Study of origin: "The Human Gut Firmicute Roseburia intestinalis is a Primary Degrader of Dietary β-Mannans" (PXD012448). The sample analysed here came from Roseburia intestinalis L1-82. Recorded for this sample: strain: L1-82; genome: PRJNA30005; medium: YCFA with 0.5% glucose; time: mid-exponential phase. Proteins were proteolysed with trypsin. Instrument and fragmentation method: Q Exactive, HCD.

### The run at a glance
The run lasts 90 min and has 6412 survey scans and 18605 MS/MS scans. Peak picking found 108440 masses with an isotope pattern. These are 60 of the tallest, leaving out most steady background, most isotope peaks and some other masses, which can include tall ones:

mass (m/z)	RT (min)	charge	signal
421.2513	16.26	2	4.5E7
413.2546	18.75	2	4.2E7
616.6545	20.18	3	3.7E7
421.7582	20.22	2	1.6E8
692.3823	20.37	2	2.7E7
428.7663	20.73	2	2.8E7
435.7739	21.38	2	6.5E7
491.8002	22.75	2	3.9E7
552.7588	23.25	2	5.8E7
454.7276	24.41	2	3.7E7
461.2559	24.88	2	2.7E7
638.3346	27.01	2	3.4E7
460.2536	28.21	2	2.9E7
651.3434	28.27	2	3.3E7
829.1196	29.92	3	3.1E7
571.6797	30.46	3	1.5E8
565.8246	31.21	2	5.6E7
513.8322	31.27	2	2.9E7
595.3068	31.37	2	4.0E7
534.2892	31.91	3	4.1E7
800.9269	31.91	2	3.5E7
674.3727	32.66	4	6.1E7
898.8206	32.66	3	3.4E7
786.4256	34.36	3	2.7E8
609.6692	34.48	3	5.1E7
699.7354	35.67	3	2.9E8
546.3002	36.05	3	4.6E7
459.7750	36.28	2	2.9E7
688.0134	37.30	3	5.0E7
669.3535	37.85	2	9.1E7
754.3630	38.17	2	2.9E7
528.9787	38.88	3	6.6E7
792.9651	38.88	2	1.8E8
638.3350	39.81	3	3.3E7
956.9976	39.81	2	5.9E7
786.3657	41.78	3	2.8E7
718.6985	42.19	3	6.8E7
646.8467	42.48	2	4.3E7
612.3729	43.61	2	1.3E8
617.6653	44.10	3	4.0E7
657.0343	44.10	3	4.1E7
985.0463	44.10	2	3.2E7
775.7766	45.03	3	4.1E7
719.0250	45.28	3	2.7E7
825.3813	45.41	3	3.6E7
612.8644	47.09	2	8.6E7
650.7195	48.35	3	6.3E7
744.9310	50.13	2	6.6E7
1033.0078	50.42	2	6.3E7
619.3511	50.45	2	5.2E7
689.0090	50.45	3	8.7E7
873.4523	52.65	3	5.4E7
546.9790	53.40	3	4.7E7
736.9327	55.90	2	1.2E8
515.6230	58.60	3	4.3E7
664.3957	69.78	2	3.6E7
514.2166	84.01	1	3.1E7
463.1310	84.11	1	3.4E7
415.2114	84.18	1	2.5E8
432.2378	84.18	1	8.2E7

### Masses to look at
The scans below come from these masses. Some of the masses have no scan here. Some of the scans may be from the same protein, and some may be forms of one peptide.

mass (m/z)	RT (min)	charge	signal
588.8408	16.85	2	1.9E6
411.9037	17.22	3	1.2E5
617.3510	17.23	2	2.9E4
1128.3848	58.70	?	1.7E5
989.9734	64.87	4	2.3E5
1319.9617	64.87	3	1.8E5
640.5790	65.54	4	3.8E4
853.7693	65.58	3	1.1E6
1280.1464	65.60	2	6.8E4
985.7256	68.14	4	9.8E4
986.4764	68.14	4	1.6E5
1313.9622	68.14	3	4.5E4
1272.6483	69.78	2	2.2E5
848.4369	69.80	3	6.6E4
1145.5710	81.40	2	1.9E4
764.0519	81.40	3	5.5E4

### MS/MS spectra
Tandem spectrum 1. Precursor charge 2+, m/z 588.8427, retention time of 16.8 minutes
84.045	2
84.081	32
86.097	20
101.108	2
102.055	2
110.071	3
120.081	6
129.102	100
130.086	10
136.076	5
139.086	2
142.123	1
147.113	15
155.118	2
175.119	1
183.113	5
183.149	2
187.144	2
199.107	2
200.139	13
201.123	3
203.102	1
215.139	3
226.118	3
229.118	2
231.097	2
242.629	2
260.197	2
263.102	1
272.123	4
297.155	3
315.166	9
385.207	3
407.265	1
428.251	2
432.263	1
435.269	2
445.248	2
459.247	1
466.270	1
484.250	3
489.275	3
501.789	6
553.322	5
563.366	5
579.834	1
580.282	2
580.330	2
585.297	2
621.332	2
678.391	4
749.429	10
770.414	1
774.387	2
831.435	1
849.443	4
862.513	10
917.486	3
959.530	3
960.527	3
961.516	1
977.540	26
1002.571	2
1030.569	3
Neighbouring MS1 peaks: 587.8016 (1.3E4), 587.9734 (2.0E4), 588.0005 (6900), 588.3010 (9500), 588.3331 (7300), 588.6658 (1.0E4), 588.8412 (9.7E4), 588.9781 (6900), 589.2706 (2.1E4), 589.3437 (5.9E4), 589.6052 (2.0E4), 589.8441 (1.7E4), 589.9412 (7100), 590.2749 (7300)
Candidate sequences:
1) AKDLADRFIK | very high
Fragment annotation: 147.113 y1 +K, 260.197 y2 +I, 407.265 y3 +F, 563.366 y4 +R, 678.391 y5 +D, 749.429 y6 +A, 862.513 y7 +L, 977.540 y8 +D, 489.275 y8^2+, 553.322 y9^2+ +K, 200.139 b2 +AK, 315.166 b3 +D, 428.251 b4 +L, 770.414 b7 +ADR, 917.486 b8 +F, 459.247 b8^2+, 1030.569 b9 +I, 129.102 y1-H2O, 130.086 y1-NH3, 959.530 y8-H2O, 183.113 b2-NH3, 297.155 b3-H2O, 1002.571 a9, 579.834 prec-H2O^2+, 580.330 prec-NH3^2+, 201.123 internal-DL-CO, 229.118 internal-DL, 84.081 imm(K-NH3), 86.097 imm(L/I), 101.108 imm(K), 120.081 imm(F), 960.527 y8-H2O 13C

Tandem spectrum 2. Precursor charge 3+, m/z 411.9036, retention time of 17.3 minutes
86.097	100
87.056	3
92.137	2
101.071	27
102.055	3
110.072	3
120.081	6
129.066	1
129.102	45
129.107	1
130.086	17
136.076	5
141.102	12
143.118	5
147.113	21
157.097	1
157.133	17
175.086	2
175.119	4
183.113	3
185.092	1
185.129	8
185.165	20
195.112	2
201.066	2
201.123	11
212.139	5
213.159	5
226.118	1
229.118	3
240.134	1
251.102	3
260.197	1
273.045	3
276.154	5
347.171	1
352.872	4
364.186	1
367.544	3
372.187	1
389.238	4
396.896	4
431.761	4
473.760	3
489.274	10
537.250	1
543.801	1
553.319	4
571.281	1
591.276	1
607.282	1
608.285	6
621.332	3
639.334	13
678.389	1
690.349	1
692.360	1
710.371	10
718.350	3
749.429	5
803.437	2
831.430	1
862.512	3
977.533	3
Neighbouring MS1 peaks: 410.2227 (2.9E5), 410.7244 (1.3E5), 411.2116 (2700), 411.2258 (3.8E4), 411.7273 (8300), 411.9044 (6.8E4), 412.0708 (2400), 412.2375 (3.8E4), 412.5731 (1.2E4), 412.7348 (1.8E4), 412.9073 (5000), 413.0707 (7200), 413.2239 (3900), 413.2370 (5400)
Relative to scan 1, this peptide measures about 57.02 Da heavier. Shared peaks include scan 1's y1, y2, y5, y6, y7, y8, y8^2+ and y9^2+. Moved by the same mass: that scan's b3 to 372.187.
Candidate sequences:
1) [+57.0215]-AKDLADRFIK | high
Fragment annotation: 147.113 y1 +K, 260.197 y2 +I, 678.389 y5 +DRF, 749.429 y6 +A, 862.512 y7 +L, 431.761 y7^2+, 977.533 y8 +D, 489.274 y8^2+, 553.319 y9^2+ +K, 129.066 b1 +[+57.0215]-A, 372.187 b3 +KD, 129.102 y1-H2O, 130.086 y1-NH3, 240.134 b2-NH3, 120.081 b2-H2O^2+, 101.071 a1, 157.133 internal-LA-CO, 185.129 internal-LA, 201.123 internal-DL-CO, 229.118 internal-DL, 86.097 imm(L/I)

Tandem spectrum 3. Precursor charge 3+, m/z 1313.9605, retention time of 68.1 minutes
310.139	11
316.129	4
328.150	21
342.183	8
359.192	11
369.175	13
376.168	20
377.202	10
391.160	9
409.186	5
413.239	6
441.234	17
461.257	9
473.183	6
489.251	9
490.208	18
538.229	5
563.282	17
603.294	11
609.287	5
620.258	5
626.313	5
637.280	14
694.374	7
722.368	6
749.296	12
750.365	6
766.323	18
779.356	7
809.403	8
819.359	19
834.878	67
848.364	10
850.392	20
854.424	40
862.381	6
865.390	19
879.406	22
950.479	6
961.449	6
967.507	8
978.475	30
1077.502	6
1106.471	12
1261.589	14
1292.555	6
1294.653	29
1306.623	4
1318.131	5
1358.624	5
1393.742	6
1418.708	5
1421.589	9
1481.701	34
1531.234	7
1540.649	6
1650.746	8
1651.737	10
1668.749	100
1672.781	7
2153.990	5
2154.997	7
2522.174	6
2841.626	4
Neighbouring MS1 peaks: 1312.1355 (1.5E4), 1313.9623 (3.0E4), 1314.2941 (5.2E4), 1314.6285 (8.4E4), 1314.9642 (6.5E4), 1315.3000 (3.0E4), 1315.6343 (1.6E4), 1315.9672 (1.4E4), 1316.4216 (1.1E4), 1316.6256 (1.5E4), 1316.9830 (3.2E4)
Candidate sequences:
1) IPMFNFEVPTELPGVDSGILDPRDTYADASEWETK | high
Fragment annotation: 377.202 y3 +ETK, 563.282 y4 +W, 779.356 y6 +SE, 850.392 y7 +A, 1668.749 y14, 834.878 y14^2+, 2153.990 y19, 1077.502 y19^2+, 2522.174 y23, 1261.589 y23^2+, 1318.131 y24^2+ +L, 1481.701 y27^2+ +PTE, 1531.234 y28^2+ +V, 342.183 b3 +IPM, 489.251 b4 +F, 603.294 b5 +N, 750.365 b6 +F, 879.406 b7 +E, 978.475 b8 +V, 1418.708 b12, 359.192 y3-H2O, 1650.746 y14-H2O, 1651.737 y14-NH3, 862.381 b7-NH3, 961.449 b8-NH3, 461.257 a4, 722.368 a6, 950.479 a8, 310.139 internal-PTE-H2O, 316.129 internal-EW, 328.150 internal-PTE, 369.175 internal-PGVD, 376.168 internal-PMF, 391.160 internal-NFE, 409.186 internal-FNF, 441.234 internal-PTEL, 490.208 internal-PMFN, 538.229 internal-FNFE, 637.280 internal-PMFNF, 766.323 internal-PMFNFE, 2154.997 y19 13C

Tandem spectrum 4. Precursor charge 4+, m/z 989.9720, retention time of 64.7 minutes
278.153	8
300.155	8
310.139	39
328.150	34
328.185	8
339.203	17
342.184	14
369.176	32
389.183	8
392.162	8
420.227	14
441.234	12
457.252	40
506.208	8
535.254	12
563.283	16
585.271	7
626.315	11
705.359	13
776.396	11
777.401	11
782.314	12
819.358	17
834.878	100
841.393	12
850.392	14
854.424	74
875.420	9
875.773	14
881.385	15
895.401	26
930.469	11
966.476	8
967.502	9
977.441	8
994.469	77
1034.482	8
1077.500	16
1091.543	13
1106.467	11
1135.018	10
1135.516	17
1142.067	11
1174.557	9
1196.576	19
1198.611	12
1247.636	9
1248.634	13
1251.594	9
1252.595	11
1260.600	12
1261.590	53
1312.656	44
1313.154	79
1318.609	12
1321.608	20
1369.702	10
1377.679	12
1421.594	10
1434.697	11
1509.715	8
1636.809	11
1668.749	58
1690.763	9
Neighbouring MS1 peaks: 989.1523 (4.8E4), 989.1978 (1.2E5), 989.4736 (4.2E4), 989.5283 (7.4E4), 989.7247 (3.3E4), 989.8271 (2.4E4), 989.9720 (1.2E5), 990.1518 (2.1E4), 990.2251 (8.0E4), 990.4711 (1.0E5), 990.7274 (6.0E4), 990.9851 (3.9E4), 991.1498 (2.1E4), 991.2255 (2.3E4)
Candidate sequences:
1) IPM[+15.9949]FNFEVPTELPGVDSGILDPRDTYADASEWETK picked at isotope +1 | high
Fragment annotation: 563.283 y4, 850.392 y7 +ASE, 1668.749 y14, 834.878 y14^2+, 1077.500 y19^2+, 1135.018 y20^2+ +D, 1261.590 y23^2+ +PGV, 841.393 y23^3+, 895.401 b7, 994.469 b8 +V, 1321.608 b11 +PTE, 1434.697 b12 +L, 930.469 b8-CH4SO, 977.441 b8-NH3, 1174.557 b10-H2O, 966.476 a8, 310.139 internal-PTE-H2O, 328.150 internal-PTE, 369.176 internal-PGVD, 392.162 internal-PM[+15.9949]F, 441.234 internal-PTEL, 506.208 internal-PM[+15.9949]FN, 782.314 internal-PM[+15.9949]FNFE, 1135.516 y20^2+ 13C

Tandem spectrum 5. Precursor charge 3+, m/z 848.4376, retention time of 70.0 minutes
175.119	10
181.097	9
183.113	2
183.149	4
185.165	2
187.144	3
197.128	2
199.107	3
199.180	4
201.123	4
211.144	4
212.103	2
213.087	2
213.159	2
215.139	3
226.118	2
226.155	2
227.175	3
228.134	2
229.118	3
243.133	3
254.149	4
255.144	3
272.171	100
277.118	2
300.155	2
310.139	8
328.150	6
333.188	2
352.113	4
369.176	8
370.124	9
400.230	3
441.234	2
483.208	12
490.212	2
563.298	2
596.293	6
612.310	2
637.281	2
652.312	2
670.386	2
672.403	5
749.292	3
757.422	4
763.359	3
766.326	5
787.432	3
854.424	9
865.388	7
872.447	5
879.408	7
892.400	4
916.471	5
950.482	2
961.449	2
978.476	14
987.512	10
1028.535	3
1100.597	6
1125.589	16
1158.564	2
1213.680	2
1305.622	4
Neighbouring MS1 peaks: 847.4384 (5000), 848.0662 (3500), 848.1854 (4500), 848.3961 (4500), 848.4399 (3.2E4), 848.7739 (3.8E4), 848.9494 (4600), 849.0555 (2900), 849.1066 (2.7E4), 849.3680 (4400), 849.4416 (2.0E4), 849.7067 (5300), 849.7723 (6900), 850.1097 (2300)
Against scan 3, this peptide measures about 1396.57 Da lighter. The peaks in common include that scan's b7 and b8. Shifted by that mass, divided by the ion's charge: that scan's y19 to 757.422 (y7 here), y23 to 1125.589 (y11 here), y23^2+ to 563.298 (y11^2+ here).
Candidate sequences:
1) IPMFNFEVPTELPGVDSGILDPR | very high
Fragment annotation: 175.119 y1 +R, 272.171 y2 +P, 670.386 y6, 757.422 y7 +S, 872.447 y8 +D, 1028.535 y10 +GV, 1125.589 y11 +P, 563.298 y11^2+, 211.144 b2 +IP, 879.408 b7, 978.476 b8 +V, 1305.622 b11 +PTE, 255.144 y2-NH3, 961.449 b8-NH3, 1158.564 b10-H2O, 183.149 a2, 950.482 a8, 181.097 internal-PT-H2O, 197.128 internal-VP, 199.107 internal-PT, 199.180 internal-IL-CO, 201.123 internal-EV-CO, 213.087 internal-DP, 215.139 internal-EL-CO, 227.175 internal-IL, 229.118 internal-EV, 243.133 internal-EL, 254.149 internal-PGV, 277.118 internal-FE, 310.139 internal-PTE-H2O, 328.150 internal-PTE, 369.176 internal-PGVD, 441.234 internal-PTEL, 490.212 internal-PMFN, 637.281 internal-PMFNF, 766.326 internal-PMFNFE

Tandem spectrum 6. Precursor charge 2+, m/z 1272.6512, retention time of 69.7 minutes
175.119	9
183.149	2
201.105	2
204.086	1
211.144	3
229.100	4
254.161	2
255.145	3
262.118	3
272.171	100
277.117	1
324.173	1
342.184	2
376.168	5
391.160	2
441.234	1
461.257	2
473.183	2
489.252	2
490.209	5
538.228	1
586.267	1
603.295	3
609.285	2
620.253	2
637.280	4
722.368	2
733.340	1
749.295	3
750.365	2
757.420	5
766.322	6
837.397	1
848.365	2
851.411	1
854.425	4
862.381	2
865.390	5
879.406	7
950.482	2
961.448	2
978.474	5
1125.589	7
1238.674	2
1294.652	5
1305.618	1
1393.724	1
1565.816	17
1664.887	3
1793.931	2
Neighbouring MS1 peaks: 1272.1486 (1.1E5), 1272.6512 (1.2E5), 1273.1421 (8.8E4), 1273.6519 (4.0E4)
Candidate sequences:
1) IPMFNFEVPTELPGVDSGILDPR picked at isotope +1 | very high
Fragment annotation: 175.119 y1 +R, 272.171 y2 +P, 757.420 y7, 1125.589 y11, 1238.674 y12 +L, 1565.816 y15 +PTE, 1664.887 y16 +V, 1793.931 y17 +E, 211.144 b2 +IP, 342.184 b3 +M, 489.252 b4 +F, 603.295 b5 +N, 750.365 b6 +F, 879.406 b7 +E, 978.474 b8 +V, 1305.618 b11 +PTE, 254.161 y2-H2O, 255.145 y2-NH3, 324.173 b3-H2O, 586.267 b5-NH3, 733.340 b6-NH3, 862.381 b7-NH3, 961.448 b8-NH3, 183.149 a2, 461.257 a4, 722.368 a6, 851.411 a7, 950.482 a8, 201.105 internal-PM-CO, 229.100 internal-PM, 262.118 internal-FN, 277.117 internal-FE, 376.168 internal-PMF, 391.160 internal-NFE, 441.234 internal-PTEL, 490.209 internal-PMFN, 538.228 internal-FNFE, 637.280 internal-PMFNF, 766.322 internal-PMFNFE

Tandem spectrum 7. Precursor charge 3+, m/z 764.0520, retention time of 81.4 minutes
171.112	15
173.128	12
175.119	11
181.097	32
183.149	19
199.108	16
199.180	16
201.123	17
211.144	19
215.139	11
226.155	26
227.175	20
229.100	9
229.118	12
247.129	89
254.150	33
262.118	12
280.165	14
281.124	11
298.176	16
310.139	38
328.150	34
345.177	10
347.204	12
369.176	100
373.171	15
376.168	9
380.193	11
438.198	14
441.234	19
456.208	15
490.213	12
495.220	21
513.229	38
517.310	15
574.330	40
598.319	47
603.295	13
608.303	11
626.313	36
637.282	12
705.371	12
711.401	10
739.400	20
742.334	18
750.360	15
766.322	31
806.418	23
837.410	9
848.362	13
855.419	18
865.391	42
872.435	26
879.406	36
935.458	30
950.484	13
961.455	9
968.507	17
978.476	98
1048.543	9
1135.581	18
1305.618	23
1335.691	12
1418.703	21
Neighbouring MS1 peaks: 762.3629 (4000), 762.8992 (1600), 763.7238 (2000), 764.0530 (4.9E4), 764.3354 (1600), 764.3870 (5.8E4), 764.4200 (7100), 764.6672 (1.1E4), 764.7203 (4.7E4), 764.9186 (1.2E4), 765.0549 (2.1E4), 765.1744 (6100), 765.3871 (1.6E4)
Compared with scan 5, this peptide measures about 253.16 Da lighter. Recurring here: scan 5's b2, b7, b8 and b11. Moved by the same mass: scan 5's y11 to 872.435 (y9 here).
Candidate sequences:
1) IPMFNFEVPTELPGVDSGILD | high
Fragment annotation: 247.129 y2 +LD, 872.435 y9, 211.144 b2 +IP, 603.295 b5 +MFN, 750.360 b6 +F, 879.406 b7 +E, 978.476 b8 +V, 1305.618 b11 +PTE, 1418.703 b12 +L, 229.118 y2-H2O, 961.455 b8-NH3, 183.149 a2, 950.484 a8, 254.150 internal-PGV, 280.165 internal-VPT-H2O, 298.176 internal-VPT, 310.139 internal-PTE-H2O, 328.150 internal-PTE, 369.176 internal-PGVD, 373.171 internal-DSGI, 376.168 internal-PMF, 441.234 internal-PTEL, 456.208 internal-PGVDS, 490.213 internal-PMFN, 513.229 internal-PGVDSG, 637.282 internal-PMFNF, 766.322 internal-PMFNFE

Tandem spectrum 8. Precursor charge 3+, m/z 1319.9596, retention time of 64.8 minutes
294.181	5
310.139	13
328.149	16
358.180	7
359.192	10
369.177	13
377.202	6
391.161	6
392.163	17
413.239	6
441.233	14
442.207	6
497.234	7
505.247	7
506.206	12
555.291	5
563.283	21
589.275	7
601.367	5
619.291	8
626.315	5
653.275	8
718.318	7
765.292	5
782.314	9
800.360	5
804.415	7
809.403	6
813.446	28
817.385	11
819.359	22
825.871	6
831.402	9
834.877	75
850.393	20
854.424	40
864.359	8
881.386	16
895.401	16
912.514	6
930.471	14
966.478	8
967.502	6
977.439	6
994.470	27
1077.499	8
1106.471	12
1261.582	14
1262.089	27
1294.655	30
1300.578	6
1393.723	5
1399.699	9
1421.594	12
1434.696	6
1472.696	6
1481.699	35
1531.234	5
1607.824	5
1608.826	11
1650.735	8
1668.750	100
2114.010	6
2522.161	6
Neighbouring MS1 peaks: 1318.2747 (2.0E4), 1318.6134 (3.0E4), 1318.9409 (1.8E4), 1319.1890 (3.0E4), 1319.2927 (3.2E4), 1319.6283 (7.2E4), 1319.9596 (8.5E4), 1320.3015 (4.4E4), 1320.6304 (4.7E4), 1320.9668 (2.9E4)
Candidate sequences:
1) IPM[+15.9949]FNFEVPTELPGVDSGILDPRDTYADASEWETK picked at isotope +2 | high
Fragment annotation: 377.202 y3 +ETK, 563.283 y4 +W, 850.393 y7 +ASE, 1300.578 y11, 1668.750 y14 +PRD, 834.877 y14^2+, 1077.499 y19^2+, 2522.161 y23, 1261.582 y23^2+, 1481.699 y27^2+, 1531.234 y28^2+ +V, 358.180 b3 +IPM[+15.9949], 505.247 b4 +F, 619.291 b5 +N, 895.401 b7 +FE, 994.470 b8 +V, 1434.696 b12, 359.192 y3-H2O, 1650.735 y14-H2O, 825.871 y14-H2O^2+, 1472.696 y27-H2O^2+, 294.181 b3-CH4SO, 555.291 b5-CH4SO, 831.402 b7-CH4SO, 930.471 b8-CH4SO, 977.439 b8-NH3, 966.478 a8, 310.139 internal-PTE-H2O, 328.149 internal-PTE, 369.177 internal-PGVD, 391.161 internal-NFE, 392.163 internal-PM[+15.9949]F, 441.233 internal-PTEL, 506.206 internal-PM[+15.9949]FN, 653.275 internal-PM[+15.9949]FNF, 782.314 internal-PM[+15.9949]FNFE, 1262.089 y23^2+ 13C

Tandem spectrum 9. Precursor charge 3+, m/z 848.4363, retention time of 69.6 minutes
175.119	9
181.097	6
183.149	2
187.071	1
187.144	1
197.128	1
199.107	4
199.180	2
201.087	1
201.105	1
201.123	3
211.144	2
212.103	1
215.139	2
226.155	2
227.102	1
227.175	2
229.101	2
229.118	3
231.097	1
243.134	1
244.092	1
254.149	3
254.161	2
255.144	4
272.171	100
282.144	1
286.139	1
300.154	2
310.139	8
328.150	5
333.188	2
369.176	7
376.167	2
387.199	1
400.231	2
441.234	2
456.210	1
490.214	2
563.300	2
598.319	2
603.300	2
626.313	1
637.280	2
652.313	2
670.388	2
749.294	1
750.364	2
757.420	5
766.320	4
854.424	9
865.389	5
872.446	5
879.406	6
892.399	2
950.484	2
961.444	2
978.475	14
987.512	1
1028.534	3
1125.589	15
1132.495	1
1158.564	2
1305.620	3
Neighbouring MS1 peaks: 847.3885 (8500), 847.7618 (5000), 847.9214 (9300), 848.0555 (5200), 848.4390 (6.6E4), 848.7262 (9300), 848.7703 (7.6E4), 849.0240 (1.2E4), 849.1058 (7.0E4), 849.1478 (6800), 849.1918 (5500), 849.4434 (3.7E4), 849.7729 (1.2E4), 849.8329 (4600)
Same precursor as scan 5 and at about the same time. Recurring here: scan 5's y1, y2, y6, y7, y8, y10, y11 and y11^2+.
Candidate sequences:
1) IPMFNFEVPTELPGVDSGILDPR | very high
Fragment annotation: 175.119 y1 +R, 272.171 y2 +P, 387.199 y3 +D, 670.388 y6 +GIL, 757.420 y7 +S, 872.446 y8 +D, 1028.534 y10 +GV, 1125.589 y11 +P, 563.300 y11^2+, 211.144 b2 +IP, 603.300 b5 +MFN, 750.364 b6 +F, 879.406 b7 +E, 978.475 b8 +V, 1305.620 b11 +PTE, 254.161 y2-H2O, 255.144 y2-NH3, 961.444 b8-NH3, 1158.564 b10-H2O, 183.149 a2, 950.484 a8, 181.097 internal-PT-H2O, 197.128 internal-VP, 199.107 internal-PT, 199.180 internal-IL-CO, 201.105 internal-PM-CO, 201.123 internal-EV-CO, 215.139 internal-EL-CO, 227.175 internal-IL, 229.101 internal-PM, 229.118 internal-EV, 231.097 internal-TE, 243.134 internal-EL, 254.149 internal-PGV, 310.139 internal-PTE-H2O, 328.150 internal-PTE, 369.176 internal-PGVD, 376.167 internal-PMF, 441.234 internal-PTEL, 456.210 internal-PGVDS, 490.214 internal-PMFN, 637.280 internal-PMFNF, 766.320 internal-PMFNFE

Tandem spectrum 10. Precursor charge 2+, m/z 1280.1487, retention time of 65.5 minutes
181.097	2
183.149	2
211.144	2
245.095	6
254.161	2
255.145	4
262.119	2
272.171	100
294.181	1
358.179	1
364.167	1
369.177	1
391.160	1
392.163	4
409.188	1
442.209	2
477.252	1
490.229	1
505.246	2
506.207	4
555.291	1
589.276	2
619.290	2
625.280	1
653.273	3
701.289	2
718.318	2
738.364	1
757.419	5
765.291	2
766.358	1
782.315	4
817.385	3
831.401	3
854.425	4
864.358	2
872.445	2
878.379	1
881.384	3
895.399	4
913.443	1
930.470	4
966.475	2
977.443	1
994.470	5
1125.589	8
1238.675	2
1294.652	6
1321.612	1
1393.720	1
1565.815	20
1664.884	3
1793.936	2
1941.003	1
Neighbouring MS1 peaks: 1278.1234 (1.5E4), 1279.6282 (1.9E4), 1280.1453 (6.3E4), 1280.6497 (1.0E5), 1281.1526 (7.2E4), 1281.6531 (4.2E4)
Relative to scan 5, this peptide measures about 15.99 Da heavier. Recurring here: that scan's b2, y2, y7, y8 and y11. Moved by the same mass: that scan's b7 to 895.399, b8 to 994.470, b11 to 1321.612.
Candidate sequences:
1) IPM[+15.9949]FNFEVPTELPGVDSGILDPR | very high
Fragment annotation: 272.171 y2 +PR, 757.419 y7, 872.445 y8 +D, 1125.589 y11 +PGV, 1238.675 y12 +L, 1565.815 y15 +PTE, 1664.884 y16 +V, 1793.936 y17 +E, 1941.003 y18 +F, 211.144 b2 +IP, 358.179 b3 +M[+15.9949], 505.246 b4 +F, 619.290 b5 +N, 766.358 b6 +F, 895.399 b7 +E, 994.470 b8 +V, 1321.612 b11 +PTE, 254.161 y2-H2O, 255.145 y2-NH3, 294.181 b3-CH4SO, 555.291 b5-CH4SO, 831.401 b7-CH4SO, 878.379 b7-NH3, 930.470 b8-CH4SO, 977.443 b8-NH3, 183.149 a2, 477.252 a4, 738.364 a6, 966.475 a8, 245.095 internal-PM[+15.9949], 262.119 internal-FN, 369.177 internal-PGVD, 391.160 internal-NFE, 392.163 internal-PM[+15.9949]F, 409.188 internal-FNF, 490.229 internal-NFEV, 506.207 internal-PM[+15.9949]FN, 653.273 internal-PM[+15.9949]FNF, 782.315 internal-PM[+15.9949]FNFE

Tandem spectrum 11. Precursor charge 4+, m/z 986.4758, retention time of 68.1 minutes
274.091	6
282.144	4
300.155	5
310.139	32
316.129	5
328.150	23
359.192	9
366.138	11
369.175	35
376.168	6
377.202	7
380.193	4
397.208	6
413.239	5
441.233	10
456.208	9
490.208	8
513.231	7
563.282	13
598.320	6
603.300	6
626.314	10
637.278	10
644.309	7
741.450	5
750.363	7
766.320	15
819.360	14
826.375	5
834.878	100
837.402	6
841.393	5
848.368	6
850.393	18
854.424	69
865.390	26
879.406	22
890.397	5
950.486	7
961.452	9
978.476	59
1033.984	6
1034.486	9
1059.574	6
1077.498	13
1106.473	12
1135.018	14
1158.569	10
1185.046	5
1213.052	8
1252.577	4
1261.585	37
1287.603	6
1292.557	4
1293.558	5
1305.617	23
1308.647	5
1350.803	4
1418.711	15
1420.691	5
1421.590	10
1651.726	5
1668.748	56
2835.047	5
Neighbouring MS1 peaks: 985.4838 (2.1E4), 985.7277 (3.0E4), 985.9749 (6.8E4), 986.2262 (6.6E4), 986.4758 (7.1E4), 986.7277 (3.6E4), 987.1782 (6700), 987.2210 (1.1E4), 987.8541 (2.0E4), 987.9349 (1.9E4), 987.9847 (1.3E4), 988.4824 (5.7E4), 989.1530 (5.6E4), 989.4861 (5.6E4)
Candidate sequences:
1) IPMFNFEVPTELPGVDSGILDPRDTYADASEWETK picked at isotope +3 | high
Fragment annotation: 377.202 y3 +ETK, 563.282 y4 +W, 282.144 y4^2+, 850.393 y7 +ASE, 1668.748 y14, 834.878 y14^2+, 1033.984 y18^2+, 1077.498 y19^2+ +S, 1135.018 y20^2+ +D, 1213.052 y22^2+ +GV, 1261.585 y23^2+ +P, 841.393 y23^3+, 603.300 b5, 750.363 b6 +F, 879.406 b7 +E, 978.476 b8 +V, 1305.617 b11 +PTE, 1418.711 b12 +L, 359.192 y3-H2O, 1651.726 y14-NH3, 1252.577 y23-H2O^2+, 961.452 b8-NH3, 1158.569 b10-H2O, 1287.603 b11-H2O, 310.139 internal-PTE-H2O, 316.129 internal-EW, 328.150 internal-PTE, 369.175 internal-PGVD, 376.168 internal-PMF, 397.208 internal-ELPG, 441.233 internal-PTEL, 456.208 internal-PGVDS, 490.208 internal-PMFN, 513.231 internal-PGVDSG, 637.278 internal-PMFNF, 766.320 internal-PMFNFE, 1034.486 y18^2+ 13C

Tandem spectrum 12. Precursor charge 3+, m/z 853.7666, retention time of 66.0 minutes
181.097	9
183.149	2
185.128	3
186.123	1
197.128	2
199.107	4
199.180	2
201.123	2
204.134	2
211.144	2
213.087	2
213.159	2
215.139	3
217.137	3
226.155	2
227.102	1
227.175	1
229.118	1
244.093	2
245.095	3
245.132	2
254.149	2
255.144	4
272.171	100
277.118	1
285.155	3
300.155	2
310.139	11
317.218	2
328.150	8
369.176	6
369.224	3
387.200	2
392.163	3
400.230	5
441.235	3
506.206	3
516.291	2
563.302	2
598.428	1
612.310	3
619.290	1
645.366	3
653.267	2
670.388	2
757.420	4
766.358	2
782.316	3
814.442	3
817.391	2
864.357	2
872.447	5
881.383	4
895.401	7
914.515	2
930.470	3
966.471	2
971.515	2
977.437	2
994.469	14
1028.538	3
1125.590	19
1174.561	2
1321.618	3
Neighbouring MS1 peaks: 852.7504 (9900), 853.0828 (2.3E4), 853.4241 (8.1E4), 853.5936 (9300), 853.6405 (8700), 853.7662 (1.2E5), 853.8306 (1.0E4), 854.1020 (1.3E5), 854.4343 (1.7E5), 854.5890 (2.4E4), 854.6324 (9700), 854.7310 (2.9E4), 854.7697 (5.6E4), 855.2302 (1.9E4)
The same neutral mass as scan 10, at another charge. Shared peaks include scan 10's b6, b7, b8, b11, y2, y7, y8 and y11.
Candidate sequences:
1) IPM[+15.9949]FNFEVPTELPGVDSGILDPR | very high
Fragment annotation: 272.171 y2 +PR, 387.200 y3 +D, 670.388 y6 +GIL, 757.420 y7 +S, 872.447 y8 +D, 971.515 y9 +V, 1028.538 y10 +G, 1125.590 y11 +P, 563.302 y11^2+, 211.144 b2 +IP, 619.290 b5 +M[+15.9949]FN, 766.358 b6 +F, 895.401 b7 +E, 994.469 b8 +V, 1321.618 b11 +PTE, 255.144 y2-NH3, 930.470 b8-CH4SO, 977.437 b8-NH3, 1174.561 b10-H2O, 183.149 a2, 966.471 a8, 181.097 internal-PT-H2O, 197.128 internal-VP, 199.107 internal-PT, 199.180 internal-IL-CO, 201.123 internal-EV-CO, 213.087 internal-DP, 227.175 internal-IL, 229.118 internal-EV, 245.095 internal-PM[+15.9949], 254.149 internal-PGV, 277.118 internal-FE, 310.139 internal-PTE-H2O, 328.150 internal-PTE, 369.176 internal-PGVD, 392.163 internal-PM[+15.9949]F, 441.235 internal-PTEL, 506.206 internal-PM[+15.9949]FN, 782.316 internal-PM[+15.9949]FNFE

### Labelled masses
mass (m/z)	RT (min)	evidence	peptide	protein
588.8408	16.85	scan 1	AKDLADRFIK	pckA
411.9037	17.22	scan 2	[+57.0215]-AKDLADRFIK	pckA
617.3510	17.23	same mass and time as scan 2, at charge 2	[+57.0215]-AKDLADRFIK	pckA
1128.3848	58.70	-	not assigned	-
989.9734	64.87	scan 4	IPM[+15.9949]FNFEVPTELPGVDSGILDPRDTYADASEWETK picked at isotope +1	pckA
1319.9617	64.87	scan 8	IPM[+15.9949]FNFEVPTELPGVDSGILDPRDTYADASEWETK picked at isotope +2	pckA
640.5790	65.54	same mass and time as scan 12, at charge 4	IPM[+15.9949]FNFEVPTELPGVDSGILDPR	pckA
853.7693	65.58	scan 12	IPM[+15.9949]FNFEVPTELPGVDSGILDPR	pckA
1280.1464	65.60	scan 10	IPM[+15.9949]FNFEVPTELPGVDSGILDPR	pckA
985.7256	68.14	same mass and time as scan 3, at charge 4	IPMFNFEVPTELPGVDSGILDPRDTYADASEWETK	pckA
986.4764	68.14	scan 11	IPMFNFEVPTELPGVDSGILDPRDTYADASEWETK picked at isotope +3	pckA
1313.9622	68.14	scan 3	IPMFNFEVPTELPGVDSGILDPRDTYADASEWETK	pckA
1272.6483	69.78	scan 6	IPMFNFEVPTELPGVDSGILDPR picked at isotope +1	pckA
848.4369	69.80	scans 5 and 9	IPMFNFEVPTELPGVDSGILDPR	pckA
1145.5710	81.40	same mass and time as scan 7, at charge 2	IPMFNFEVPTELPGVDSGILD	pckA
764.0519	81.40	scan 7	IPMFNFEVPTELPGVDSGILD	pckA

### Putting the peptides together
- Scans 1, 2, 3, 4, 5, 6, 7, 8, 9, 10, 11 and 12: 4 peptides of Phosphoenolpyruvate carboxykinase (ATP) (pckA, C7GDF5). These scans cover residues 469-513 of its 534 residues.